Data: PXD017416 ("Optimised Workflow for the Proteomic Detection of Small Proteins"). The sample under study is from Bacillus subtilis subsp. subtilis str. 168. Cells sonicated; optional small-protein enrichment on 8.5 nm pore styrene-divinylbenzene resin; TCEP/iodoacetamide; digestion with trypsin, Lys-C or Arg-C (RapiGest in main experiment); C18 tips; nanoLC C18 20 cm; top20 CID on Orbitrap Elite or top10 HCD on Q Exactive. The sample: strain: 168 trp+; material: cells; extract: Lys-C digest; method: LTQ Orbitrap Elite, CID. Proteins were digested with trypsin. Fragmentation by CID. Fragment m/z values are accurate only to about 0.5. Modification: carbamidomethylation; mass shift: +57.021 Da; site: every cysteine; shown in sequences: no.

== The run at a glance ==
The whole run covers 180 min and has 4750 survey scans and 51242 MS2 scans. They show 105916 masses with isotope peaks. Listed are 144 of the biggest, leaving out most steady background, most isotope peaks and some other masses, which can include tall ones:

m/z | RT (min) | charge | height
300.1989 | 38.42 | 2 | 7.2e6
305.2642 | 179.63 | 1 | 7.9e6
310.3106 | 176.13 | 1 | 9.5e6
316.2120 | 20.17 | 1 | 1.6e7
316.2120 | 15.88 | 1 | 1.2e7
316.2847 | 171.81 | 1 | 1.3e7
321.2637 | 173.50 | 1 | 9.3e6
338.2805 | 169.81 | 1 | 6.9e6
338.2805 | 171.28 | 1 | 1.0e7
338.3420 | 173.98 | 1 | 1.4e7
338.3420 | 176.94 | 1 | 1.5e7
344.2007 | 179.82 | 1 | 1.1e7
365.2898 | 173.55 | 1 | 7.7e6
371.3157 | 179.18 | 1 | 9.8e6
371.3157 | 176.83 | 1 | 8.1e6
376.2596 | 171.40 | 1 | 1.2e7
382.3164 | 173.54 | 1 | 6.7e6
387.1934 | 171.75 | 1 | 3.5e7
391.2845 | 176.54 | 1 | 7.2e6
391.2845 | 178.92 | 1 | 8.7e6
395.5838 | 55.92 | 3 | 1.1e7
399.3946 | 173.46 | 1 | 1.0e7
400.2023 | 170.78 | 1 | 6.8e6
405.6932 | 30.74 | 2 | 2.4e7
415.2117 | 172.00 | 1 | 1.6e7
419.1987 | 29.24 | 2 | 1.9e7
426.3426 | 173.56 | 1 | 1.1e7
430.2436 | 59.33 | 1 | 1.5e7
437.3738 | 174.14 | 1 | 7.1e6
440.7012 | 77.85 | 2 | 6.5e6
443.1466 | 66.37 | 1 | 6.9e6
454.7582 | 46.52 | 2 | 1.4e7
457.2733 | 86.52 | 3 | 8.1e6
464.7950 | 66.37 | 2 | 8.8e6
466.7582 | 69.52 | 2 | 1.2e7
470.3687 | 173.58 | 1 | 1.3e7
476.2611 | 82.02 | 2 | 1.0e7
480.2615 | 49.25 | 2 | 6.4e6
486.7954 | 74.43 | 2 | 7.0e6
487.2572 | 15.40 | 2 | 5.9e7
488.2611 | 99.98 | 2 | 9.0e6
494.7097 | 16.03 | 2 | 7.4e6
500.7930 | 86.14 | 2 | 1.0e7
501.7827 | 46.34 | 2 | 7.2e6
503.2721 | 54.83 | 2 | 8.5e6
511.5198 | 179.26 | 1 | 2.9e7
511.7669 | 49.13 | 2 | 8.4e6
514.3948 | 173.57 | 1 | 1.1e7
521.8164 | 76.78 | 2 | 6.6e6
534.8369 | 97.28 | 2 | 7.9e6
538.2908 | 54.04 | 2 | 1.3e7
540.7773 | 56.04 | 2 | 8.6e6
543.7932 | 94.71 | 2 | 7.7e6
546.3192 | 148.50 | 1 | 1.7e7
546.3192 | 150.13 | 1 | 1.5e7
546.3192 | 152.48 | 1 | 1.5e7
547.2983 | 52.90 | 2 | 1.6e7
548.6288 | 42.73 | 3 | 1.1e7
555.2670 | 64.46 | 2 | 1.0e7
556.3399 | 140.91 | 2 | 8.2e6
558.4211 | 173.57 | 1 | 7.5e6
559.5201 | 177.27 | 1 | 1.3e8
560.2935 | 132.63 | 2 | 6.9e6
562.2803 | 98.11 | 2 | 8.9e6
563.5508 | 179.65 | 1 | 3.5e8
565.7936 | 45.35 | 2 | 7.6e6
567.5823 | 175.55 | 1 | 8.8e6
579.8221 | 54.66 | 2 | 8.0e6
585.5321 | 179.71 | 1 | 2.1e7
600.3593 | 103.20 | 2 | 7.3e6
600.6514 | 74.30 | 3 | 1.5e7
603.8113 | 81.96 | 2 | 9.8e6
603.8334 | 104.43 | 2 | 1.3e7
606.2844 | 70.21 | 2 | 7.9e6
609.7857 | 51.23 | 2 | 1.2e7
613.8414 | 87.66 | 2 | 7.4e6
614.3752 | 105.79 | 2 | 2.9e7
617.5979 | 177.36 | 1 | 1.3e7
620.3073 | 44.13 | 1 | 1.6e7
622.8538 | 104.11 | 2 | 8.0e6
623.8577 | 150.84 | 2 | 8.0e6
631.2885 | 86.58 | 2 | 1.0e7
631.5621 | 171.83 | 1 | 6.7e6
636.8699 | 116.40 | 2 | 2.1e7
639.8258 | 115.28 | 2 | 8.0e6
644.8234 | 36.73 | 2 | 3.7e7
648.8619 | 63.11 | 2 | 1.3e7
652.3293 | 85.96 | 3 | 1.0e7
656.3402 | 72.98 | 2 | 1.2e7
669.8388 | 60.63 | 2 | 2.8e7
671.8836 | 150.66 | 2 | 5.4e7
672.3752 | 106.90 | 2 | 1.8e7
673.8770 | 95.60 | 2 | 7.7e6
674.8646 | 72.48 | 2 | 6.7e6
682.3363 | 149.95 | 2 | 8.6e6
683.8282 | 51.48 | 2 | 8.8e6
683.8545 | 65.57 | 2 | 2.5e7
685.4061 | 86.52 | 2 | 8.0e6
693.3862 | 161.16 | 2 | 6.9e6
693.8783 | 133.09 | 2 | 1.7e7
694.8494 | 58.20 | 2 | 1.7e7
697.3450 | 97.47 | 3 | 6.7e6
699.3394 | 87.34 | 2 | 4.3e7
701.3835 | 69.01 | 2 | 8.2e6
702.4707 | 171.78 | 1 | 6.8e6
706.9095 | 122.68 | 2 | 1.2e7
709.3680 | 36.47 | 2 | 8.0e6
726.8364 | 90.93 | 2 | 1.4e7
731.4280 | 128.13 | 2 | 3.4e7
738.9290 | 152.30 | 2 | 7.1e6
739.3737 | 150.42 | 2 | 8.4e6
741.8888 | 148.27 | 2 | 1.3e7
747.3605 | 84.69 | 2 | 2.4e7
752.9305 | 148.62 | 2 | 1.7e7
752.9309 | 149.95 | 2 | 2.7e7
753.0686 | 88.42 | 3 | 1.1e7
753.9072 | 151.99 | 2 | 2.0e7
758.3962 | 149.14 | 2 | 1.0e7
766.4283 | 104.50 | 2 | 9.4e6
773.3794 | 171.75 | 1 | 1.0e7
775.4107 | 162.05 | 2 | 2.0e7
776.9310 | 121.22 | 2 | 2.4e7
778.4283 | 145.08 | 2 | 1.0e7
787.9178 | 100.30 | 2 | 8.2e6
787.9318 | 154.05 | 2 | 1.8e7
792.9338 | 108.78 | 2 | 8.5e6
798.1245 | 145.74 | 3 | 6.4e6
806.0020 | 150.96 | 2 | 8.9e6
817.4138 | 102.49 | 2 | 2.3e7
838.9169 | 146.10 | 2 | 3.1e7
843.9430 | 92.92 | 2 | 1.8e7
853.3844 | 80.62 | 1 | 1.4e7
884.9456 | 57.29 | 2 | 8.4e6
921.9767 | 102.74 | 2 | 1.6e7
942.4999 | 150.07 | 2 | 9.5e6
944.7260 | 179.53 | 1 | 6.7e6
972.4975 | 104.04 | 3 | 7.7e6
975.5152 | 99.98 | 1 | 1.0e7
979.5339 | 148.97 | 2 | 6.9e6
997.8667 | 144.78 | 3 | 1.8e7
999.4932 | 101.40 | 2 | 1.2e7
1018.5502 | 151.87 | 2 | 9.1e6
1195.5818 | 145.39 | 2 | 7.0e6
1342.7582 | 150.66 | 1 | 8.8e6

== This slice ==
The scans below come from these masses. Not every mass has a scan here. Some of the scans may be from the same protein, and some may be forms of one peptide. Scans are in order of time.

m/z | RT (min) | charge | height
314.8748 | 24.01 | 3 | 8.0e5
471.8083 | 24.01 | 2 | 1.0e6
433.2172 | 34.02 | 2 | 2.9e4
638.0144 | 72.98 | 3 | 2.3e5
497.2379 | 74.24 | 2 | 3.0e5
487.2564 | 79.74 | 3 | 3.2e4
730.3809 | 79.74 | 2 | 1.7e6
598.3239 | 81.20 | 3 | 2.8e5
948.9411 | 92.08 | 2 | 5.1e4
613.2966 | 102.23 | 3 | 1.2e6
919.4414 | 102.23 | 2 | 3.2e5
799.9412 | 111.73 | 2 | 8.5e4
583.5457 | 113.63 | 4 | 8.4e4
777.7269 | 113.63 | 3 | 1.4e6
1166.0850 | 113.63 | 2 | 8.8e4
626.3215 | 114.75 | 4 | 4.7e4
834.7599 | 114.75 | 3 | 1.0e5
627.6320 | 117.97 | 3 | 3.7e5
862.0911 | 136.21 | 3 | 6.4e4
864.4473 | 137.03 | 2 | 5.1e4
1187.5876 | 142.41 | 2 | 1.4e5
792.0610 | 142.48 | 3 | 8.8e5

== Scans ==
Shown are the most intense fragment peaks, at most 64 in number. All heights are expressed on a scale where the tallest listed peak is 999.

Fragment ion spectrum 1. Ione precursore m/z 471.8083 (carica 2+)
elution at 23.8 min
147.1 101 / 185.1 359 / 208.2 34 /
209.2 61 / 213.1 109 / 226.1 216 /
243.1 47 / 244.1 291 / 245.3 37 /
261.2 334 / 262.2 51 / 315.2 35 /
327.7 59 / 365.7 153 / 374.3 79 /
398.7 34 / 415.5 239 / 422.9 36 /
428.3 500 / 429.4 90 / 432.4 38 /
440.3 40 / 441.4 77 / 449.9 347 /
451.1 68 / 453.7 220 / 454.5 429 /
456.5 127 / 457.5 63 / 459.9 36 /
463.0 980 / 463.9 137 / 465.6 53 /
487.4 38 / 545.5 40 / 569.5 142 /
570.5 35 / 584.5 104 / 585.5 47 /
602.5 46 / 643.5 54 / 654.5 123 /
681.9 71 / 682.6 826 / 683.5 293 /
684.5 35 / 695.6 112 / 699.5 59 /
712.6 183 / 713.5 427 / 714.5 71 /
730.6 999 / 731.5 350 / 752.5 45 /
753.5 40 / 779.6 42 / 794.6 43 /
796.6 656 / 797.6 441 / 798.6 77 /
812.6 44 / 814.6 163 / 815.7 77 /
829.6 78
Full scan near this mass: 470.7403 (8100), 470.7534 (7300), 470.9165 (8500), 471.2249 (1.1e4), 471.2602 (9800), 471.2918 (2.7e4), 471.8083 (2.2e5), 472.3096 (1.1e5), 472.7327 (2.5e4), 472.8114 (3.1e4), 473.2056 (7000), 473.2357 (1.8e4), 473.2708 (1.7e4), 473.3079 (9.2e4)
Fragment ions: 147.1: y(1), 261.2: y(2), 374.3: y(3), 487.4: y(4), 643.5: y(5), 730.6: y(6), 365.7: y(6)++, 829.6: y(7), 415.5: y(7)++, 213.1: b(2), 456.5: b(4), 569.5: b(5), 682.6: b(6), 796.6: b(7), 712.6: y(6)-H2O, 713.5: y(6)-NH3, 812.6: y(7)-NH3, 779.6: b(7)-NH3, 185.1: a(2), 654.5: a(6), 244.1: y(2)-NH3 or y(4)++, 463.0: p-H2O++, 570.5: b(5) isotope, 683.5: b(6) isotope, 714.5: y(6)-NH3 isotope, 731.5: y(6) isotope
Candidate sequences:
#1 LVSRLINK (confident, 99%)
Protein: Small ribosomal subunit protein uS7 (rpsG, P21469)

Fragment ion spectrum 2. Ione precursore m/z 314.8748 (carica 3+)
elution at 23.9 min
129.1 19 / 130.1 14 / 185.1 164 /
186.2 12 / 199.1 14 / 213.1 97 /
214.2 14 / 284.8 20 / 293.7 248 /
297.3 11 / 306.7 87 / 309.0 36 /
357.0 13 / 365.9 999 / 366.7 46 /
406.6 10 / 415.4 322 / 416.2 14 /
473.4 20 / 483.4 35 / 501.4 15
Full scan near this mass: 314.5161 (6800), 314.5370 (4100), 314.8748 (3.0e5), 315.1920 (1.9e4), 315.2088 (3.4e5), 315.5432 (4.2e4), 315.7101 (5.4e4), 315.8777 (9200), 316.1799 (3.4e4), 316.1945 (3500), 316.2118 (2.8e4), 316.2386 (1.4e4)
The same neutral mass as scan 1, at another charge and at about the same time. Shared peaks include that scan's b(2), y(6)++ and y(7)++.
Fragment ions: 365.9: y(6)++, 415.4: y(7)++, 213.1: b(2), 185.1: a(2), 309.0: p-H2O+++
Candidate sequences:
#1 LVSRLINK (probable, 90%)
Protein: Small ribosomal subunit protein uS7 (rpsG, P21469)

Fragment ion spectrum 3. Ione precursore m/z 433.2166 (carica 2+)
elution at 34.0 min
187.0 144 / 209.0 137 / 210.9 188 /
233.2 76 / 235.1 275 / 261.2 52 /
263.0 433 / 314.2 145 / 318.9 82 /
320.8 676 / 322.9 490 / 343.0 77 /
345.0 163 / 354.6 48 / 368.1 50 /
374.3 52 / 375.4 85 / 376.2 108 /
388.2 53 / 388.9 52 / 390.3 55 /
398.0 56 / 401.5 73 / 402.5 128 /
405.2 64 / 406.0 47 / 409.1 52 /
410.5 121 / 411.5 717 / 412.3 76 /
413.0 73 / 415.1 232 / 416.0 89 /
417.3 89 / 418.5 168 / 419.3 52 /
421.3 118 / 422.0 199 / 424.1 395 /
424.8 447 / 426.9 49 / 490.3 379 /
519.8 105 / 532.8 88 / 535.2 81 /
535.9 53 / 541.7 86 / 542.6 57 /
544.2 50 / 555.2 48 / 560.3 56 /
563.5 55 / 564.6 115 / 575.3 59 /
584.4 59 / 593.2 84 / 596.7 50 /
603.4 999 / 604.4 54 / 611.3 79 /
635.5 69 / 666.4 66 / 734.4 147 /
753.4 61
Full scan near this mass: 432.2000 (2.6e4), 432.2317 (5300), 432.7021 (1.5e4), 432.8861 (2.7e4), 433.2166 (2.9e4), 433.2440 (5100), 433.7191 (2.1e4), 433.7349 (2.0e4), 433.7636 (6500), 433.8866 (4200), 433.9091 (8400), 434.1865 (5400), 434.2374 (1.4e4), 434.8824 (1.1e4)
Fragment ions: 375.4: y(3), 490.3: y(4), 603.4: y(5), 734.4: y(6), 263.0: b(2), 376.2: b(3), 235.1: a(2), 424.1: p-H2O++, 604.4: y(5) isotope
Candidate sequences:
#1 MMIDGK(carb)K (likely, 65%)
#2 MMIDSLR (unlikely, 20%)
#3 none of these (unlikely, 15%)
Protein: Small ribosomal subunit protein uS7 (rpsG, P21469), if the peptide is right

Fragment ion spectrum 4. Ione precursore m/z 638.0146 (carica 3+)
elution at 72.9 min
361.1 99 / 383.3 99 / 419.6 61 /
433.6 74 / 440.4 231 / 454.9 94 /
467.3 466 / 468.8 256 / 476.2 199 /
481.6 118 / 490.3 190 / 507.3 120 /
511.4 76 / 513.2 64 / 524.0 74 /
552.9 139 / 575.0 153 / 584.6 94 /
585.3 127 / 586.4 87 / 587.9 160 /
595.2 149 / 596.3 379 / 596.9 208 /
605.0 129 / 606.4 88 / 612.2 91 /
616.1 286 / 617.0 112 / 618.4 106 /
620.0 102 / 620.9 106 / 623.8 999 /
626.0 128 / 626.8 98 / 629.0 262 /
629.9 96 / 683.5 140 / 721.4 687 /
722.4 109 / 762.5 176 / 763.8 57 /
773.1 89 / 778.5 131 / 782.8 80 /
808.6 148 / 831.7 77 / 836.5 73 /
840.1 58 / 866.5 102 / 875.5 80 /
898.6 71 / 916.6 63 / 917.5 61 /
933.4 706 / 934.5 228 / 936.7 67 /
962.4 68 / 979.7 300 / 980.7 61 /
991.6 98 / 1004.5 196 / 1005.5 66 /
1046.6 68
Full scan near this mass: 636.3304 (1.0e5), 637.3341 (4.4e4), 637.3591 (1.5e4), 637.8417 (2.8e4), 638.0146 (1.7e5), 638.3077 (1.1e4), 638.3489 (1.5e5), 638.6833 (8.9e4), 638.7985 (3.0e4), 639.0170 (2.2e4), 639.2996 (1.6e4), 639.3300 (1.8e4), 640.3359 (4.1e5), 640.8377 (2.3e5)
Fragment ions: 511.4: y(4), 721.4: y(6), 836.5: y(7), 933.4: y(8), 467.3: y(8)++, 1046.6: y(9), 524.0: y(9)++, 773.1: y(13)++, 808.6: y(14)++, 866.5: b(8), 433.6: b(8)++, 979.7: b(9), 490.3: b(9)++, 596.3: b(11)++, 782.8: b(14)++, 840.1: b(15)++, 606.4: y(5)-H2O, 962.4: b(9)-NH3, 722.4: y(6) isotope, 934.5: y(8) isotope, 980.7: b(9) isotope
Candidate sequences:
#1 (carb)-GPVAKRDVLPDPIYNSK (likely, 75%)
#2 none of these (unlikely, 25%)
Protein: Small ribosomal subunit protein uS7 (rpsG, P21469), if the peptide is right

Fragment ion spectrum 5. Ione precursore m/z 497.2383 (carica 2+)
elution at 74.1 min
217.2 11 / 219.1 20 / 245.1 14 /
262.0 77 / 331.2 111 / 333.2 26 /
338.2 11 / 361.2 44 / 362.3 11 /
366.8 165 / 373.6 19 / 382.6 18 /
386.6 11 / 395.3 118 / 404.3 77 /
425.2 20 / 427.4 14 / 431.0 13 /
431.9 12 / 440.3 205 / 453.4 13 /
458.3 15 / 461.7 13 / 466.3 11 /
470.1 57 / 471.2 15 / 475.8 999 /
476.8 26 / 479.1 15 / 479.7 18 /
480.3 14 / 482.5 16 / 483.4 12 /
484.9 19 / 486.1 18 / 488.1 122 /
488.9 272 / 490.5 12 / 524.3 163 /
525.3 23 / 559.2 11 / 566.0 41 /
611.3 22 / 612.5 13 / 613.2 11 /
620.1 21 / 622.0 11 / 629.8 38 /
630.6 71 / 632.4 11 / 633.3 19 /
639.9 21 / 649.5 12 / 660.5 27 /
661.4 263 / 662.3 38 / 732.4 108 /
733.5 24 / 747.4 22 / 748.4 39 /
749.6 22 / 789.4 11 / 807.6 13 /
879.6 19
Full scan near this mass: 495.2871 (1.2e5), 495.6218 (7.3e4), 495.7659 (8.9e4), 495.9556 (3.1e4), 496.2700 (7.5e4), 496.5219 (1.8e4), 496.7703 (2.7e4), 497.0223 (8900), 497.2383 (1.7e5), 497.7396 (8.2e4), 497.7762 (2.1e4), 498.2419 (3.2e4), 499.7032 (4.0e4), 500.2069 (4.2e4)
Fragment ions: 361.2: y(2), 524.3: y(3), 661.4: y(4), 331.2: y(4)++, 732.4: y(5), 366.8: y(5)++, 440.3: y(6)++, 262.0: b(2), 333.2: b(3), 470.1: b(4), 395.3: b(6)++, 488.1: p-H2O++, 362.3: y(2) isotope, 471.2: b(4) isotope, 525.3: y(3) isotope, 662.3: y(4) isotope, 733.5: y(5) isotope
Candidate sequences:
#1 (carb)-AFAHYRW (probable, 85%)
#2 none of these (unlikely, 15%)
Protein: Small ribosomal subunit protein uS7 (rpsG, P21469)

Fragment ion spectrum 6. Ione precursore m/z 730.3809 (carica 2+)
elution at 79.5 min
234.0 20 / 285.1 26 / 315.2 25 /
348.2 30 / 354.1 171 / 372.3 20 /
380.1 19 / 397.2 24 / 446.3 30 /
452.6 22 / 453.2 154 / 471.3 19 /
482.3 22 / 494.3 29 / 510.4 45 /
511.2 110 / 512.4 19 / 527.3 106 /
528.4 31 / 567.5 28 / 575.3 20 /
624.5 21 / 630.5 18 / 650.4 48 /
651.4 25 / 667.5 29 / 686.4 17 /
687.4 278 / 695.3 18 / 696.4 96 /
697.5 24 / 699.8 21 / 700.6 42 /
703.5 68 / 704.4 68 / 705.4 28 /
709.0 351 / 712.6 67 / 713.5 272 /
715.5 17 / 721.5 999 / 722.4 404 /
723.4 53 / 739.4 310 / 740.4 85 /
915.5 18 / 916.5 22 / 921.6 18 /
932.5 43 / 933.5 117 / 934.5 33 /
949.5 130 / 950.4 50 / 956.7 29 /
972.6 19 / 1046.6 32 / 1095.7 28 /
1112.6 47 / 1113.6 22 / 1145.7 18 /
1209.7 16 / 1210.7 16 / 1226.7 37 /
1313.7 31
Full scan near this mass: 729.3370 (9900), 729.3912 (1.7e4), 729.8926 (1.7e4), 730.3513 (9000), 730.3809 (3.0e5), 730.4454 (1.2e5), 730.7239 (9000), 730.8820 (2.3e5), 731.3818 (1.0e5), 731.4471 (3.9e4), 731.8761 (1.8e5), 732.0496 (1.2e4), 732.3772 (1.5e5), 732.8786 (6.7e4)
Fragment ions: 348.2: y(3), 511.2: y(4), 933.5: y(8), 1046.6: y(9), 315.2: b(2), 527.3: b(4), 739.4: b(6), 949.5: b(8), 1112.6: b(9), 1226.7: b(10), 1313.7: b(11), 703.5: y(6)-H2O, 704.4: y(6)-NH3, 915.5: y(8)-H2O, 916.5: y(8)-NH3, 397.2: b(3)-NH3, 510.4: b(4)-NH3, 932.5: b(8)-NH3, 512.4: y(4) isotope, 528.4: b(4) isotope, 705.4: y(6)-NH3 isotope, 740.4: b(6) isotope, 934.5: y(8) isotope, 950.4: b(8) isotope, 1113.6: b(9) isotope
Candidate sequences:
#1 (carb)-RDVLPDPIYNSK (probable, 85%)
#2 none of these (unlikely, 15%)
Protein: Small ribosomal subunit protein uS7 (rpsG, P21469)

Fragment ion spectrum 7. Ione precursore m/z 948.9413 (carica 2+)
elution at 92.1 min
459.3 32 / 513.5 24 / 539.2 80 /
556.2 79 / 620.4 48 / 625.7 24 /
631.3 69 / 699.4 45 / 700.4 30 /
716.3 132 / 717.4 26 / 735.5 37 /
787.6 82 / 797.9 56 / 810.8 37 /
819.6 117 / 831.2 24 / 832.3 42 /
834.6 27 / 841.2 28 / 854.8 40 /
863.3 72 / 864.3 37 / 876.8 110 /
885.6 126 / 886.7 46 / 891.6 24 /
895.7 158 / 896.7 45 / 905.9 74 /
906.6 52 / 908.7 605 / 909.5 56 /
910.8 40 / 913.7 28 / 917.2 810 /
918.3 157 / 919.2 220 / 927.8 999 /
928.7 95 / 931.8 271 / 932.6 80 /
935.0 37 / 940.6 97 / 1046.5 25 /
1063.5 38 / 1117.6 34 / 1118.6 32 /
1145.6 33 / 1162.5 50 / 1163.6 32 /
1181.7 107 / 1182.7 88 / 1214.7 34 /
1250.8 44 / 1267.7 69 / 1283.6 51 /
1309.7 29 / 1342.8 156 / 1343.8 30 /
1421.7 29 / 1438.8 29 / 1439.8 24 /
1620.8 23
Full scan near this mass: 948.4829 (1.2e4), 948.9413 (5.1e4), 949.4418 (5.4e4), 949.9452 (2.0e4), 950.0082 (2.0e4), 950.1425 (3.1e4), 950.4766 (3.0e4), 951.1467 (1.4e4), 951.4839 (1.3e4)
Fragment ions: 735.5: y(6), 834.6: y(7), 1181.7: y(10), 716.3: b(6), 787.6: b(7), 1063.5: b(9), 1162.5: b(10), 1309.7: b(11), 1438.8: b(12), 819.6: b(14)++, 699.4: b(6)-NH3, 1046.5: b(9)-NH3, 1145.6: b(10)-NH3, 1421.7: b(12)-NH3, 1620.8: b(14)-NH3, 1182.7: y(10) isotope, 1439.8: b(12) isotope
Candidate sequences:
#1 (carb)-ERTGNDAM(ox)EVFEQALK (probable, 85%)
#2 none of these (unlikely, 15%)
Protein: Small ribosomal subunit protein uS7 (rpsG, P21469)

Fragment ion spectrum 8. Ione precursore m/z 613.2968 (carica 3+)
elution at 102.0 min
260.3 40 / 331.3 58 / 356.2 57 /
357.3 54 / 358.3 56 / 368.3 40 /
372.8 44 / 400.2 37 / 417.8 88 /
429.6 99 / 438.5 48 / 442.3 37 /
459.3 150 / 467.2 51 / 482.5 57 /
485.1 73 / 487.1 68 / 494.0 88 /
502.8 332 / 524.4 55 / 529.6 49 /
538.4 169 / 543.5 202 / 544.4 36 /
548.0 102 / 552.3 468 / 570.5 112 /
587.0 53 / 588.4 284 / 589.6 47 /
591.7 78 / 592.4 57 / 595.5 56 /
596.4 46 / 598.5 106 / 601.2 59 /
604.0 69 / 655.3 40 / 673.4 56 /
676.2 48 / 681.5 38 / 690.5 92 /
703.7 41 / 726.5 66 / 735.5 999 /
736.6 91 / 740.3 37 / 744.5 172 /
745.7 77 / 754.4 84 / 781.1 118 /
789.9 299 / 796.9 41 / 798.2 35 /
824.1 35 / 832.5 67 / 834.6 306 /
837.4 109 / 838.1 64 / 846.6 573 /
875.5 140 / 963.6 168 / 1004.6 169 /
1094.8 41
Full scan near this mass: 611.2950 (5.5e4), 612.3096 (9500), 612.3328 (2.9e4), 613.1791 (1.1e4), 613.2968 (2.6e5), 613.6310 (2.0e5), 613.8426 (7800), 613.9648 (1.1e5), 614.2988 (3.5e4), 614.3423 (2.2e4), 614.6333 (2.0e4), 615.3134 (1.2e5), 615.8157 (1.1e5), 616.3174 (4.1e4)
Relative to scan 7, this peptide measures about 59.00 Da lighter. Shared peaks include that scan's y(6) and y(7). Moved by the same mass, divided by the ion's charge: scan 7's b(9) to 1004.6, b(14)++ to 789.9.
Fragment ions: 260.3: y(2), 331.3: y(3), 459.3: y(4), 588.4: y(5), 735.5: y(6), 834.6: y(7), 417.8: y(7)++, 963.6: y(8), 482.5: y(8)++, 548.0: y(9)++, 673.4: b(6), 744.5: b(7), 875.5: b(8), 438.5: b(8)++, 1004.6: b(9), 502.8: b(9)++, 552.3: b(10)++, 690.5: b(12)++, 754.4: b(13)++, 789.9: b(14)++, 846.6: b(15)++, 442.3: y(4)-NH3, 655.3: b(6)-H2O, 494.0: b(9)-H2O++, 543.5: b(10)-H2O++, 781.1: b(14)-H2O++, 837.4: b(15)-H2O++, 429.6: b(8)-H2O++ or b(8)-NH3++, 570.5: y(15)+++ or y(5)-H2O, 736.6: y(6) isotope, 745.7: b(7) isotope
Candidate sequences:
#1 ERTGNDAMEVFEQALK (confident, 99%)
Protein: Small ribosomal subunit protein uS7 (rpsG, P21469)

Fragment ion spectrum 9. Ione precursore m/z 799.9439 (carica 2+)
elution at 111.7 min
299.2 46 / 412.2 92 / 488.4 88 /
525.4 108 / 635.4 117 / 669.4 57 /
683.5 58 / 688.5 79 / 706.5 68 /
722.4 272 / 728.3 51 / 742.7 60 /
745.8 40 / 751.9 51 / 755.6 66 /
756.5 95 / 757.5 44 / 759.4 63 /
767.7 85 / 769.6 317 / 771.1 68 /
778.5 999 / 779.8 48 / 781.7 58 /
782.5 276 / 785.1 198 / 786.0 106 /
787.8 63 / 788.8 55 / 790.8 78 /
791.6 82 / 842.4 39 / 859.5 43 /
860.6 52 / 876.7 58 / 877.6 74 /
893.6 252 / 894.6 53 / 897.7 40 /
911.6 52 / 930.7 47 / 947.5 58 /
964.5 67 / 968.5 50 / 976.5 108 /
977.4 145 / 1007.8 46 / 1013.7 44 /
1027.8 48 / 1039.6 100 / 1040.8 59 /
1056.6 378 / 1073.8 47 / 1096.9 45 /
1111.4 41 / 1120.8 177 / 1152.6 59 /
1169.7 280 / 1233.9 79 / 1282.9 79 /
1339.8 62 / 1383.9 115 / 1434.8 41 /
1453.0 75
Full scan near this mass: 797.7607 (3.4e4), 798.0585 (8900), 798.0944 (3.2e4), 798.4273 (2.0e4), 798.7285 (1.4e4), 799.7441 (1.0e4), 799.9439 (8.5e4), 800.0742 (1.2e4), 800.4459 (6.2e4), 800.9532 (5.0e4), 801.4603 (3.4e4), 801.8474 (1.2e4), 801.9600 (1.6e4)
Fragment ions: 488.4: y(4), 635.4: y(5), 722.4: y(6), 893.6: y(7), 1056.6: y(8), 1169.7: y(9), 1282.9: y(10), 1383.9: y(11), 756.5: y(12)++, 706.5: b(6), 877.6: b(7), 964.5: b(8), 1339.8: b(11), 1039.6: y(8)-NH3, 299.2: b(3)-H2O, 412.2: b(4)-H2O, 525.4: b(5)-H2O, 688.5: b(6)-H2O, 859.5: b(7)-H2O, 860.6: b(7)-NH3, 947.5: b(8)-NH3, 1434.8: b(12)-H2O, 894.6: y(7) isotope, 1040.8: y(8)-NH3 isotope
Candidate sequences:
#1 SQTILYK(carb)SFDIIK (probable, 90%)
Protein: Small ribosomal subunit protein uS7 (rpsG, P21469)

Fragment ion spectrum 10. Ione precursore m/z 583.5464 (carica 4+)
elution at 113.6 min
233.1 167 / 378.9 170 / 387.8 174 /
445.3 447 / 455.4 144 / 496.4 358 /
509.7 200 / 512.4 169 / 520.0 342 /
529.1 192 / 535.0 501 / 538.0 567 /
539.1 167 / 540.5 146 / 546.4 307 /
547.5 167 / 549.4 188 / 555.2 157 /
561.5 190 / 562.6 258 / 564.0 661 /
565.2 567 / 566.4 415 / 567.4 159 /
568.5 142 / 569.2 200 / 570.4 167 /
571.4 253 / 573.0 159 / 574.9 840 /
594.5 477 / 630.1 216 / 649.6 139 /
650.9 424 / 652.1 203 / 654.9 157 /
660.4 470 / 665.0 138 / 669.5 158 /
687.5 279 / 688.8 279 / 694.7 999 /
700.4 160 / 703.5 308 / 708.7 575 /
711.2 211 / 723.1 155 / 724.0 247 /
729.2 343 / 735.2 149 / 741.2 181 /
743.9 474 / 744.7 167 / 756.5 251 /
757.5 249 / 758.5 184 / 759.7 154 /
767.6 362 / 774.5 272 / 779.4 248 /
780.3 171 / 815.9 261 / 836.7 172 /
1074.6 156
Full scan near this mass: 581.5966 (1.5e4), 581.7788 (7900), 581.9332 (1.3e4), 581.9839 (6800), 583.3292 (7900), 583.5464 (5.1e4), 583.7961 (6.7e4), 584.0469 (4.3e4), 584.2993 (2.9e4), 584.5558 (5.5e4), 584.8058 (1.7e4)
Fragment ions: 445.3: y(5), 546.4: y(6), 660.4: y(7), 774.5: y(8), 387.8: y(8)++, 573.0: y(12)++, 233.1: b(2), 1074.6: b(9), 538.0: b(9)++, 594.5: b(10)++, 650.9: b(11)++, 708.7: b(12)++, 743.9: b(13)++, 779.4: b(14)++, 836.7: b(15)++, 756.5: y(8)-H2O
Candidate sequences:
#1 TMEERLANEILDAANNTGAAVK (confident, 99%)
Protein: Small ribosomal subunit protein uS7 (rpsG, P21469)

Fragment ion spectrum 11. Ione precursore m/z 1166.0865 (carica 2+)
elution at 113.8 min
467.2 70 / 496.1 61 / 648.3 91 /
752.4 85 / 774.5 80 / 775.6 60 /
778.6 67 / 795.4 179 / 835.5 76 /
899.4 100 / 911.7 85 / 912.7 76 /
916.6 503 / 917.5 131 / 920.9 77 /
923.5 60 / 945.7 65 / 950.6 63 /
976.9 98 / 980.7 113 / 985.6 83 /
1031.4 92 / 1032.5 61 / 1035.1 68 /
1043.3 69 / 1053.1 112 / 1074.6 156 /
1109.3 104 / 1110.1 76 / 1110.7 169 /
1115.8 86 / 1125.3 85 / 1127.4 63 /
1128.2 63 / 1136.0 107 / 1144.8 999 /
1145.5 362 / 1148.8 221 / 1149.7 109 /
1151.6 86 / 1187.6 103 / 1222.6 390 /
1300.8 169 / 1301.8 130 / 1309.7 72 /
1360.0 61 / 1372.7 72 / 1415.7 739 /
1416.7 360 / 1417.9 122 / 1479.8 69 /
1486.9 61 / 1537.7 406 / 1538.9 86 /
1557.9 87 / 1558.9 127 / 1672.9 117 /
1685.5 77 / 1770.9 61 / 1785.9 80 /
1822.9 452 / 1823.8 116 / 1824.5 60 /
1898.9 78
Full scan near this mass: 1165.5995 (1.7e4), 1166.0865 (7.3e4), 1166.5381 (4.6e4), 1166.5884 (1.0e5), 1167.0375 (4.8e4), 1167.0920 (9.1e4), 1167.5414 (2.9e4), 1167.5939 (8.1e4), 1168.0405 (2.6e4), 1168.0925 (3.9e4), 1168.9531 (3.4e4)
Fragment ions: 774.5: y(8), 916.6: y(10), 1144.8: y(12), 985.6: y(19)++, 1115.8: y(21)++, 945.7: b(8), 1074.6: b(9), 1187.6: b(10), 1300.8: b(11), 1415.7: b(12), 1486.9: b(13), 1557.9: b(14), 1785.9: b(16), 1301.8: b(11) isotope, 1416.7: b(12) isotope
Candidate sequences:
#1 TMEERLANEILDAANNTGAAVK (confident, 99%)
Protein: Small ribosomal subunit protein uS7 (rpsG, P21469)

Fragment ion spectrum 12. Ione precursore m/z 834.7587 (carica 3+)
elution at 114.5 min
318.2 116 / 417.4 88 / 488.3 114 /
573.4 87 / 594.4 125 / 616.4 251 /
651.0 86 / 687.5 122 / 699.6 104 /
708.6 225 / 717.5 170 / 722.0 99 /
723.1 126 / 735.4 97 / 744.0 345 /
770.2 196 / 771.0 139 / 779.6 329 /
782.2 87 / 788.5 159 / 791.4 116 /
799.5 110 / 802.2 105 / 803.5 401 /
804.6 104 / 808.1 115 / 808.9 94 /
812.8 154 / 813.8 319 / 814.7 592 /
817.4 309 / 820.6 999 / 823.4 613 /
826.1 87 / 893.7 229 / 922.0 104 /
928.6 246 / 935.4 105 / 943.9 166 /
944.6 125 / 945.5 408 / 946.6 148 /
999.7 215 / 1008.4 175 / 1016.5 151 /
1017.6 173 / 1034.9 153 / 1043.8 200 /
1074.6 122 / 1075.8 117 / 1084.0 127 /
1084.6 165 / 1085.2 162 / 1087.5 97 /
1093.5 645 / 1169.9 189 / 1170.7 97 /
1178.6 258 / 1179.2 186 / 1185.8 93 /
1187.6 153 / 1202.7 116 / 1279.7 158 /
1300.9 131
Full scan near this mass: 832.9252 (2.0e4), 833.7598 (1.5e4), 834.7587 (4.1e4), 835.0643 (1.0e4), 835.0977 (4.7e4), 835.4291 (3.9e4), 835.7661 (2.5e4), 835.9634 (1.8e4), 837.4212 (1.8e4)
Compared with scan 11, the neutral mass is about 171.10 Da heavier. Shared peaks include scan 11's b(9), b(10) and b(11). Shifted by that mass: that scan's y(10) to 1087.5 (y(11) here).
Fragment ions: 318.2: y(2), 417.4: y(3), 488.3: y(4), 616.4: y(6), 717.5: y(7), 1016.5: y(10), 1087.5: y(11), 1202.7: y(12), 1074.6: b(9), 1187.6: b(10), 594.4: b(10)++, 1300.9: b(11), 651.0: b(11)++, 708.6: b(12)++, 744.0: b(13)++, 893.7: b(16)++, 943.9: b(17)++, 1008.4: b(19)++, 1043.8: b(20)++, 1093.5: b(21)++, 1178.6: b(22)++, 803.5: a(7), 699.6: b(12)-H2O++ or y(7)-H2O, 779.6: y(15)++ or b(14)++, 945.5: y(9) or b(8)
Candidate sequences:
#1 TMEERLANEILDAANNTGAAVK(carb)K (probable, 90%)
Protein: Small ribosomal subunit protein uS7 (rpsG, P21469)

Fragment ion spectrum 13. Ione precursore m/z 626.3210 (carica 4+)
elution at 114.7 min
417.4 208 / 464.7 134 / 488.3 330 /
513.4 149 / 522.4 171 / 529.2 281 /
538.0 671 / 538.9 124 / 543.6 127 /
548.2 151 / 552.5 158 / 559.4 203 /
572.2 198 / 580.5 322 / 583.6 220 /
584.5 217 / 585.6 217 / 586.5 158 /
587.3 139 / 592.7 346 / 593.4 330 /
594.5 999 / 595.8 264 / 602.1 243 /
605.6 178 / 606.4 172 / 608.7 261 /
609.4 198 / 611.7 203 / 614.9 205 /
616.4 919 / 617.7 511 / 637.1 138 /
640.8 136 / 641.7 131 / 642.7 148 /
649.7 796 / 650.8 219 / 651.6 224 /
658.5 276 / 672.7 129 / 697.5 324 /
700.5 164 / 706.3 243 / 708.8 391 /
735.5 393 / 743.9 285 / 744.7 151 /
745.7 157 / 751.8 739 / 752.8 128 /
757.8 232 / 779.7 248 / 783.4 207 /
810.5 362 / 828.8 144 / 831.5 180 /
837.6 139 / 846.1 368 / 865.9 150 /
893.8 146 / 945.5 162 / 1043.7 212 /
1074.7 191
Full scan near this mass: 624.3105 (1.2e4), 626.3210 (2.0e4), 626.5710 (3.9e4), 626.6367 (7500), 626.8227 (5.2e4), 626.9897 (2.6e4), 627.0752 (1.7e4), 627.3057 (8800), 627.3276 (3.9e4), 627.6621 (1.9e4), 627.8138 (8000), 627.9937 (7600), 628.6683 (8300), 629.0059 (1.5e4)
Same neutral mass as scan 12, in a different charge state and at about the same time. Shared peaks include that scan's b(10)++, b(12)++, b(13)++, b(20)++, y(3), y(4) and y(6).
Fragment ions: 417.4: y(3), 488.3: y(4), 559.4: y(5), 616.4: y(6), 602.1: y(12)++, 658.5: y(13)++, 538.0: b(9)++, 594.5: b(10)++, 708.8: b(12)++, 743.9: b(13)++, 1043.7: b(20)++, 779.7: y(15)++ or b(14)++, 831.5: y(8) or b(7), 945.5: y(9) or b(8)
Candidate sequences:
#1 TMEERLANEILDAANNTGAAVK(carb)K (probable, 85%)
#2 TMEERLANEILDAANNTGAAVKK(carb) (unlikely, 5%)
Protein: Small ribosomal subunit protein uS7 (rpsG, P21469)

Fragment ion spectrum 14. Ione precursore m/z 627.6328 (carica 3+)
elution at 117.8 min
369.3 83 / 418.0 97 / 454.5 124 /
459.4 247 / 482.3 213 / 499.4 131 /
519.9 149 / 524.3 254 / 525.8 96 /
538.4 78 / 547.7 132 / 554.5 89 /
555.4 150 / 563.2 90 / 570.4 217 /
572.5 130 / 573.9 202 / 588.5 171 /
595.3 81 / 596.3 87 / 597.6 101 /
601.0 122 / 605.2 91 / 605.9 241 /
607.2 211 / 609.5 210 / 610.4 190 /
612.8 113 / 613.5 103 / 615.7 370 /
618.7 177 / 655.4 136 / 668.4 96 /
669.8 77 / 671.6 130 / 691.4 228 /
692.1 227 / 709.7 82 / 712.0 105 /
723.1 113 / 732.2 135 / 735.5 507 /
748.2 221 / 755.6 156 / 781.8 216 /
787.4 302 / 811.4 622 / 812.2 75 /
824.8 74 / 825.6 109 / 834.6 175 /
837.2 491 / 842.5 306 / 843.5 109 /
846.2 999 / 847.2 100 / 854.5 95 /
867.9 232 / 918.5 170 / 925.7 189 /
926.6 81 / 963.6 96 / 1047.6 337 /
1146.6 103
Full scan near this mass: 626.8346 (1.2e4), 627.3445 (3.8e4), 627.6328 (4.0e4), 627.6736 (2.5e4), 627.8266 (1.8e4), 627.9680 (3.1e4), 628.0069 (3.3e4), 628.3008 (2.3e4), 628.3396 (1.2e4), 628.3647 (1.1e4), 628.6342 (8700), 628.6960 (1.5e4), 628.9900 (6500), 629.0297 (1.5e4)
Against scan 7, the neutral mass is about 15.99 Da lighter. Shared peaks include that scan's b(7), y(6) and y(7). Shifted by that mass, divided by the ion's charge: that scan's b(9) to 1047.6, b(10) to 1146.6, b(14)++ to 811.4.
Fragment ions: 459.4: y(4), 588.5: y(5), 735.5: y(6), 834.6: y(7), 418.0: y(7)++, 963.6: y(8), 482.3: y(8)++, 787.4: b(7), 918.5: b(8), 1047.6: b(9), 524.3: b(9)++, 1146.6: b(10), 573.9: b(10)++, 712.0: b(12)++, 811.4: b(14)++, 846.2: y(15)-H2O++, 570.4: y(5)-H2O or y(15)+++
Candidate sequences:
#1 (carb)-ERTGNDAMEVFEQALK (likely, 75%)
#2 none of these (unlikely, 25%)
Protein: Small ribosomal subunit protein uS7 (rpsG, P21469), if the peptide is right

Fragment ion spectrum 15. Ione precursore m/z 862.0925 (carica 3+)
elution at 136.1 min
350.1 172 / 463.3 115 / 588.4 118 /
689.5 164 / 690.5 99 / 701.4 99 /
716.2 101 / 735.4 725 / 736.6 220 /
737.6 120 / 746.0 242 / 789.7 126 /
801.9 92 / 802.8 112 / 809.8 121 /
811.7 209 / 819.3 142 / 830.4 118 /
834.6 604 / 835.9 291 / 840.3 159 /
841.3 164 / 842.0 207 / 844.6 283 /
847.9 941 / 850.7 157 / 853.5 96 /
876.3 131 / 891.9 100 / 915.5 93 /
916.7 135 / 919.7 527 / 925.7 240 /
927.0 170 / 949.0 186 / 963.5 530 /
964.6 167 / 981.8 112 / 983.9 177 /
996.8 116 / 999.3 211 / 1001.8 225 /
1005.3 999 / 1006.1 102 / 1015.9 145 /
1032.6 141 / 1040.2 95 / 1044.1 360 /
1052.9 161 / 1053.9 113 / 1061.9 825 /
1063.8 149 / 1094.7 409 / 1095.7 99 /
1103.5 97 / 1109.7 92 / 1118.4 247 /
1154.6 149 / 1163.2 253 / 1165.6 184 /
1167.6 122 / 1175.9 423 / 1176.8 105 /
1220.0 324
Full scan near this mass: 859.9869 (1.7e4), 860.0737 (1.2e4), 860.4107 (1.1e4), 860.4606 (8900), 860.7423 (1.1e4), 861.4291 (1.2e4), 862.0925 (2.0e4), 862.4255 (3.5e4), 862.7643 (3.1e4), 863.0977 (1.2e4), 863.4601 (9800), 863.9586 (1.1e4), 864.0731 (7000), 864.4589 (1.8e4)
Against scan 7, this peptide measures about 687.39 Da heavier. The peaks in common include scan 7's y(6) and y(7). Shifted by that mass, divided by the ion's charge: that scan's b(14)++ to 1163.2 (b(20)++ here).
Fragment ions: 588.4: y(5), 735.4: y(6), 834.6: y(7), 963.5: y(8), 1094.7: y(9), 1165.6: y(10), 919.7: y(16)++, 1005.3: y(17)++, 1061.9: y(18)++, 1175.9: y(20)++, 350.1: b(3), 463.3: b(4), 1032.6: b(8), 811.7: b(14)++, 925.7: b(16)++, 999.3: b(17)++, 1063.8: b(18)++, 1163.2: b(20)++, 1220.0: b(21)++, 746.0: b(13)++ or y(19)+++, 736.6: y(6) isotope, 964.6: y(8) isotope, 1095.7: y(9) isotope
Candidate sequences:
#1 SFDIIK(carb)ERTGNDAMEVFEQALK (probable, 85%)
#2 none of these (unlikely, 15%)
Protein: Small ribosomal subunit protein uS7 (rpsG, P21469)

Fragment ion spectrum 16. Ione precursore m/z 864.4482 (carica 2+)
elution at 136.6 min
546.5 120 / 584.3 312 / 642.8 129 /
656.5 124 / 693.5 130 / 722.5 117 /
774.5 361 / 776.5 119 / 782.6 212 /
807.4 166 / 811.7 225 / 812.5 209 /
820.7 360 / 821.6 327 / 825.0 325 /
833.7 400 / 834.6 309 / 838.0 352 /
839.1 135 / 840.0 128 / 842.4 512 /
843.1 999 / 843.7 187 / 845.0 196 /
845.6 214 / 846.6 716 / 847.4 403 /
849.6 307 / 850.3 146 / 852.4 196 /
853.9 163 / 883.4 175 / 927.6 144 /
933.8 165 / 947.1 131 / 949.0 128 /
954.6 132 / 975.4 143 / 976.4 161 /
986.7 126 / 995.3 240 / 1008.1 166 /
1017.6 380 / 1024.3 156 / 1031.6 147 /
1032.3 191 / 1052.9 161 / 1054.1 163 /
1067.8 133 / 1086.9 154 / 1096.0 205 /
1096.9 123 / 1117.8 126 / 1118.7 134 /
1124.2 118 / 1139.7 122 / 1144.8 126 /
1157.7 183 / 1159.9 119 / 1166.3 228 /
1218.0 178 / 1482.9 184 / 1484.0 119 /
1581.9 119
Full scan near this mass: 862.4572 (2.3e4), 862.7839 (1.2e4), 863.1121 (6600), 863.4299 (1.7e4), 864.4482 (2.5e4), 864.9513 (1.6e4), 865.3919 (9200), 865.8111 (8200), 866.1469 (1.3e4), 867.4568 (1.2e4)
Fragment ions: 546.5: y(6), 774.5: y(8), 845.6: y(9), 1031.6: y(11), 1144.8: y(12), 584.3: b(5), 812.5: b(7), 883.4: b(8), 954.6: b(9), 1581.9: b(16)
Candidate sequences:
#1 (carb)-LANEILDAANNTGAAVK (possible, 40%)
#2 none of these (possible, 60%)
Protein: Small ribosomal subunit protein uS7 (rpsG, P21469), if the peptide is right

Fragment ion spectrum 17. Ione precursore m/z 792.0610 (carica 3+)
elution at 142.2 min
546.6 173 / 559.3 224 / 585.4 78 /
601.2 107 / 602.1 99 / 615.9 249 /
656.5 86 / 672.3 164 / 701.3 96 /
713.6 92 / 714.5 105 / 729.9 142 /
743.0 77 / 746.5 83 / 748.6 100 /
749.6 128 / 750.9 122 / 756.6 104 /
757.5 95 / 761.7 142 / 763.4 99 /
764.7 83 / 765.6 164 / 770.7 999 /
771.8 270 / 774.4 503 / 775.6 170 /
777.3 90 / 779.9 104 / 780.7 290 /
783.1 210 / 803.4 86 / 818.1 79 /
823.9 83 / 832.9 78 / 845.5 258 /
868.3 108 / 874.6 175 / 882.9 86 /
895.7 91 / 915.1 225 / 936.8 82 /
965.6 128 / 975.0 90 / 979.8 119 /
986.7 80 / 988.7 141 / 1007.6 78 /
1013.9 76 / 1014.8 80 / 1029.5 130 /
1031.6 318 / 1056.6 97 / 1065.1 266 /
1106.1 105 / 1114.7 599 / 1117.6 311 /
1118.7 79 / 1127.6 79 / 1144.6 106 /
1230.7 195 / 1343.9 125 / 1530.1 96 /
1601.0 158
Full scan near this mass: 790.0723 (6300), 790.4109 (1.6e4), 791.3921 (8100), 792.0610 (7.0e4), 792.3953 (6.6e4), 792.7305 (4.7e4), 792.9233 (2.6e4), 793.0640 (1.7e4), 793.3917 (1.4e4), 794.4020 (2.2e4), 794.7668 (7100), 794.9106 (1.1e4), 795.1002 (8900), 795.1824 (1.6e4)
Against scan 11, the neutral mass is about 43.00 Da heavier. Shared peaks include scan 11's y(8) and y(12). Shifted by that mass: that scan's b(8) to 988.7, b(9) to 1117.6, b(10) to 1230.7, b(11) to 1343.9, b(14) to 1601.0.
Fragment ions: 546.6: y(6), 774.4: y(8), 845.5: y(9), 1031.6: y(11), 1144.6: y(12), 750.9: y(15)++, 803.4: b(6), 874.6: b(7), 988.7: b(8), 1117.6: b(9), 559.3: b(9)++, 1230.7: b(10), 615.9: b(10)++, 1343.9: b(11), 729.9: b(12)++, 765.6: b(13)++, 1601.0: b(14), 915.1: b(16)++, 965.6: b(17)++, 1029.5: b(19)++, 1065.1: b(20)++, 1114.7: b(21)++, 1127.6: y(12)-NH3, 672.3: b(5)-H2O or b(11)++, 756.6: b(13)-H2O++ or y(8)-H2O, 1118.7: b(9) isotope
Candidate sequences:
#1 (carb)-TMEERLANEILDAANNTGAAVK (probable, 85%)
#2 none of these (unlikely, 15%)
Protein: Small ribosomal subunit protein uS7 (rpsG, P21469)

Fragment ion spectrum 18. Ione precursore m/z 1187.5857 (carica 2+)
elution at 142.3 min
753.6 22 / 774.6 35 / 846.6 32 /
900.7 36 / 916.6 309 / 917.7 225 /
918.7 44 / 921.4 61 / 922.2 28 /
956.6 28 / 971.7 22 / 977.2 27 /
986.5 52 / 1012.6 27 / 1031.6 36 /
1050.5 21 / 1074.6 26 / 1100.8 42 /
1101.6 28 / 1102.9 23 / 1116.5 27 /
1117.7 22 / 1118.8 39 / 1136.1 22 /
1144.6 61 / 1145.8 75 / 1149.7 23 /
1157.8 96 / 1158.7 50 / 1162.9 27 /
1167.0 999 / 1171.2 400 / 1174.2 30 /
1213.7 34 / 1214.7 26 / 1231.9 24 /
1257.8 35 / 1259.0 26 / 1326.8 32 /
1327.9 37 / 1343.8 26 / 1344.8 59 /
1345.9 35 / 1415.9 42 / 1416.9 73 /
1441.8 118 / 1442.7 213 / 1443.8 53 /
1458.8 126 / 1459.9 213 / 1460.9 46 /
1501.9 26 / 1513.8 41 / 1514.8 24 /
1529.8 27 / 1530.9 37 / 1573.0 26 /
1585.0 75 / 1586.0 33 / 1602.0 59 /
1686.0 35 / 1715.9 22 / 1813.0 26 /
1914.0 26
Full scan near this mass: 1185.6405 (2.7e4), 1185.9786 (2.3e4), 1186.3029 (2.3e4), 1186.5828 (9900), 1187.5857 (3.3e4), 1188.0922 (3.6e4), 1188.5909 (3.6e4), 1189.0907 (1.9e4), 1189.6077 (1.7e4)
Fragment ions: 774.6: y(8), 916.6: y(10), 1031.6: y(11), 1144.6: y(12), 1257.8: y(13), 1343.8: b(11), 1458.8: b(12), 1529.8: b(13), 971.7: b(8)-NH3, 1213.7: b(10)-NH3, 1326.8: b(11)-NH3, 1441.8: b(12)-NH3, 846.6: a(7), 917.7: y(10) isotope, 1214.7: b(10)-NH3 isotope, 1259.0: y(13) isotope
Candidate sequences:
#1 (carb)-TMEERLANEILDAANNTGAAVK (unlikely, 35%)
#2 none of these (likely, 65%)
Protein: Small ribosomal subunit protein uS7 (rpsG, P21469), if the peptide is right

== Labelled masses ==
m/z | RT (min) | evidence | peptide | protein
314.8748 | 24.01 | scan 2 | LVSRLINK | rpsG
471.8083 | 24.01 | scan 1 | LVSRLINK | rpsG
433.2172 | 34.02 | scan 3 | MMIDGK(carb)K (uncertain) | rpsG, if the peptide is right
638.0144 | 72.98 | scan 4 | (carb)-GPVAKRDVLPDPIYNSK (uncertain) | rpsG, if the peptide is right
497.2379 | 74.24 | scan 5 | (carb)-AFAHYRW | rpsG
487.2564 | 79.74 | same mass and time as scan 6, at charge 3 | (carb)-RDVLPDPIYNSK | rpsG
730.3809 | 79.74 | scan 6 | (carb)-RDVLPDPIYNSK | rpsG
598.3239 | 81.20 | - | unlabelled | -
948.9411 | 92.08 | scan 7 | (carb)-ERTGNDAM(ox)EVFEQALK | rpsG
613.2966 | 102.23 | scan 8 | ERTGNDAMEVFEQALK | rpsG
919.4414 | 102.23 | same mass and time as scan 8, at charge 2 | ERTGNDAMEVFEQALK | rpsG
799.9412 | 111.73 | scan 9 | SQTILYK(carb)SFDIIK | rpsG
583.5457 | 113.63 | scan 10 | TMEERLANEILDAANNTGAAVK | rpsG
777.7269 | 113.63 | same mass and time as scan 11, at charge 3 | TMEERLANEILDAANNTGAAVK | rpsG
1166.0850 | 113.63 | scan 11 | TMEERLANEILDAANNTGAAVK | rpsG
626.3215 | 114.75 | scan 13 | TMEERLANEILDAANNTGAAVK(carb)K (site uncertain) | rpsG
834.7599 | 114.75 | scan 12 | TMEERLANEILDAANNTGAAVK(carb)K | rpsG
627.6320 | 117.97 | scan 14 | (carb)-ERTGNDAMEVFEQALK (uncertain) | rpsG, if the peptide is right
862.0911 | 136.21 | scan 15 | SFDIIK(carb)ERTGNDAMEVFEQALK | rpsG
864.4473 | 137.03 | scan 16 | (carb)-LANEILDAANNTGAAVK (only a guess) | rpsG, if the peptide is right
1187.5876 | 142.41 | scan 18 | (carb)-TMEERLANEILDAANNTGAAVK (only a guess) | rpsG, if the peptide is right
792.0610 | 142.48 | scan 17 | (carb)-TMEERLANEILDAANNTGAAVK | rpsG

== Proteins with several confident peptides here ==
- Scans 1, 2, 5, 6, 7, 8, 9, 10, 11, 12, 13, 15 and 17: 8 peptides of Small ribosomal subunit protein uS7 (rpsG, P21469). These scans cover residues 10-29, 39-67, 115-137 and 150-156 of its 156 residues. Scans 3, 4, 14, 16 and 18 may belong here too.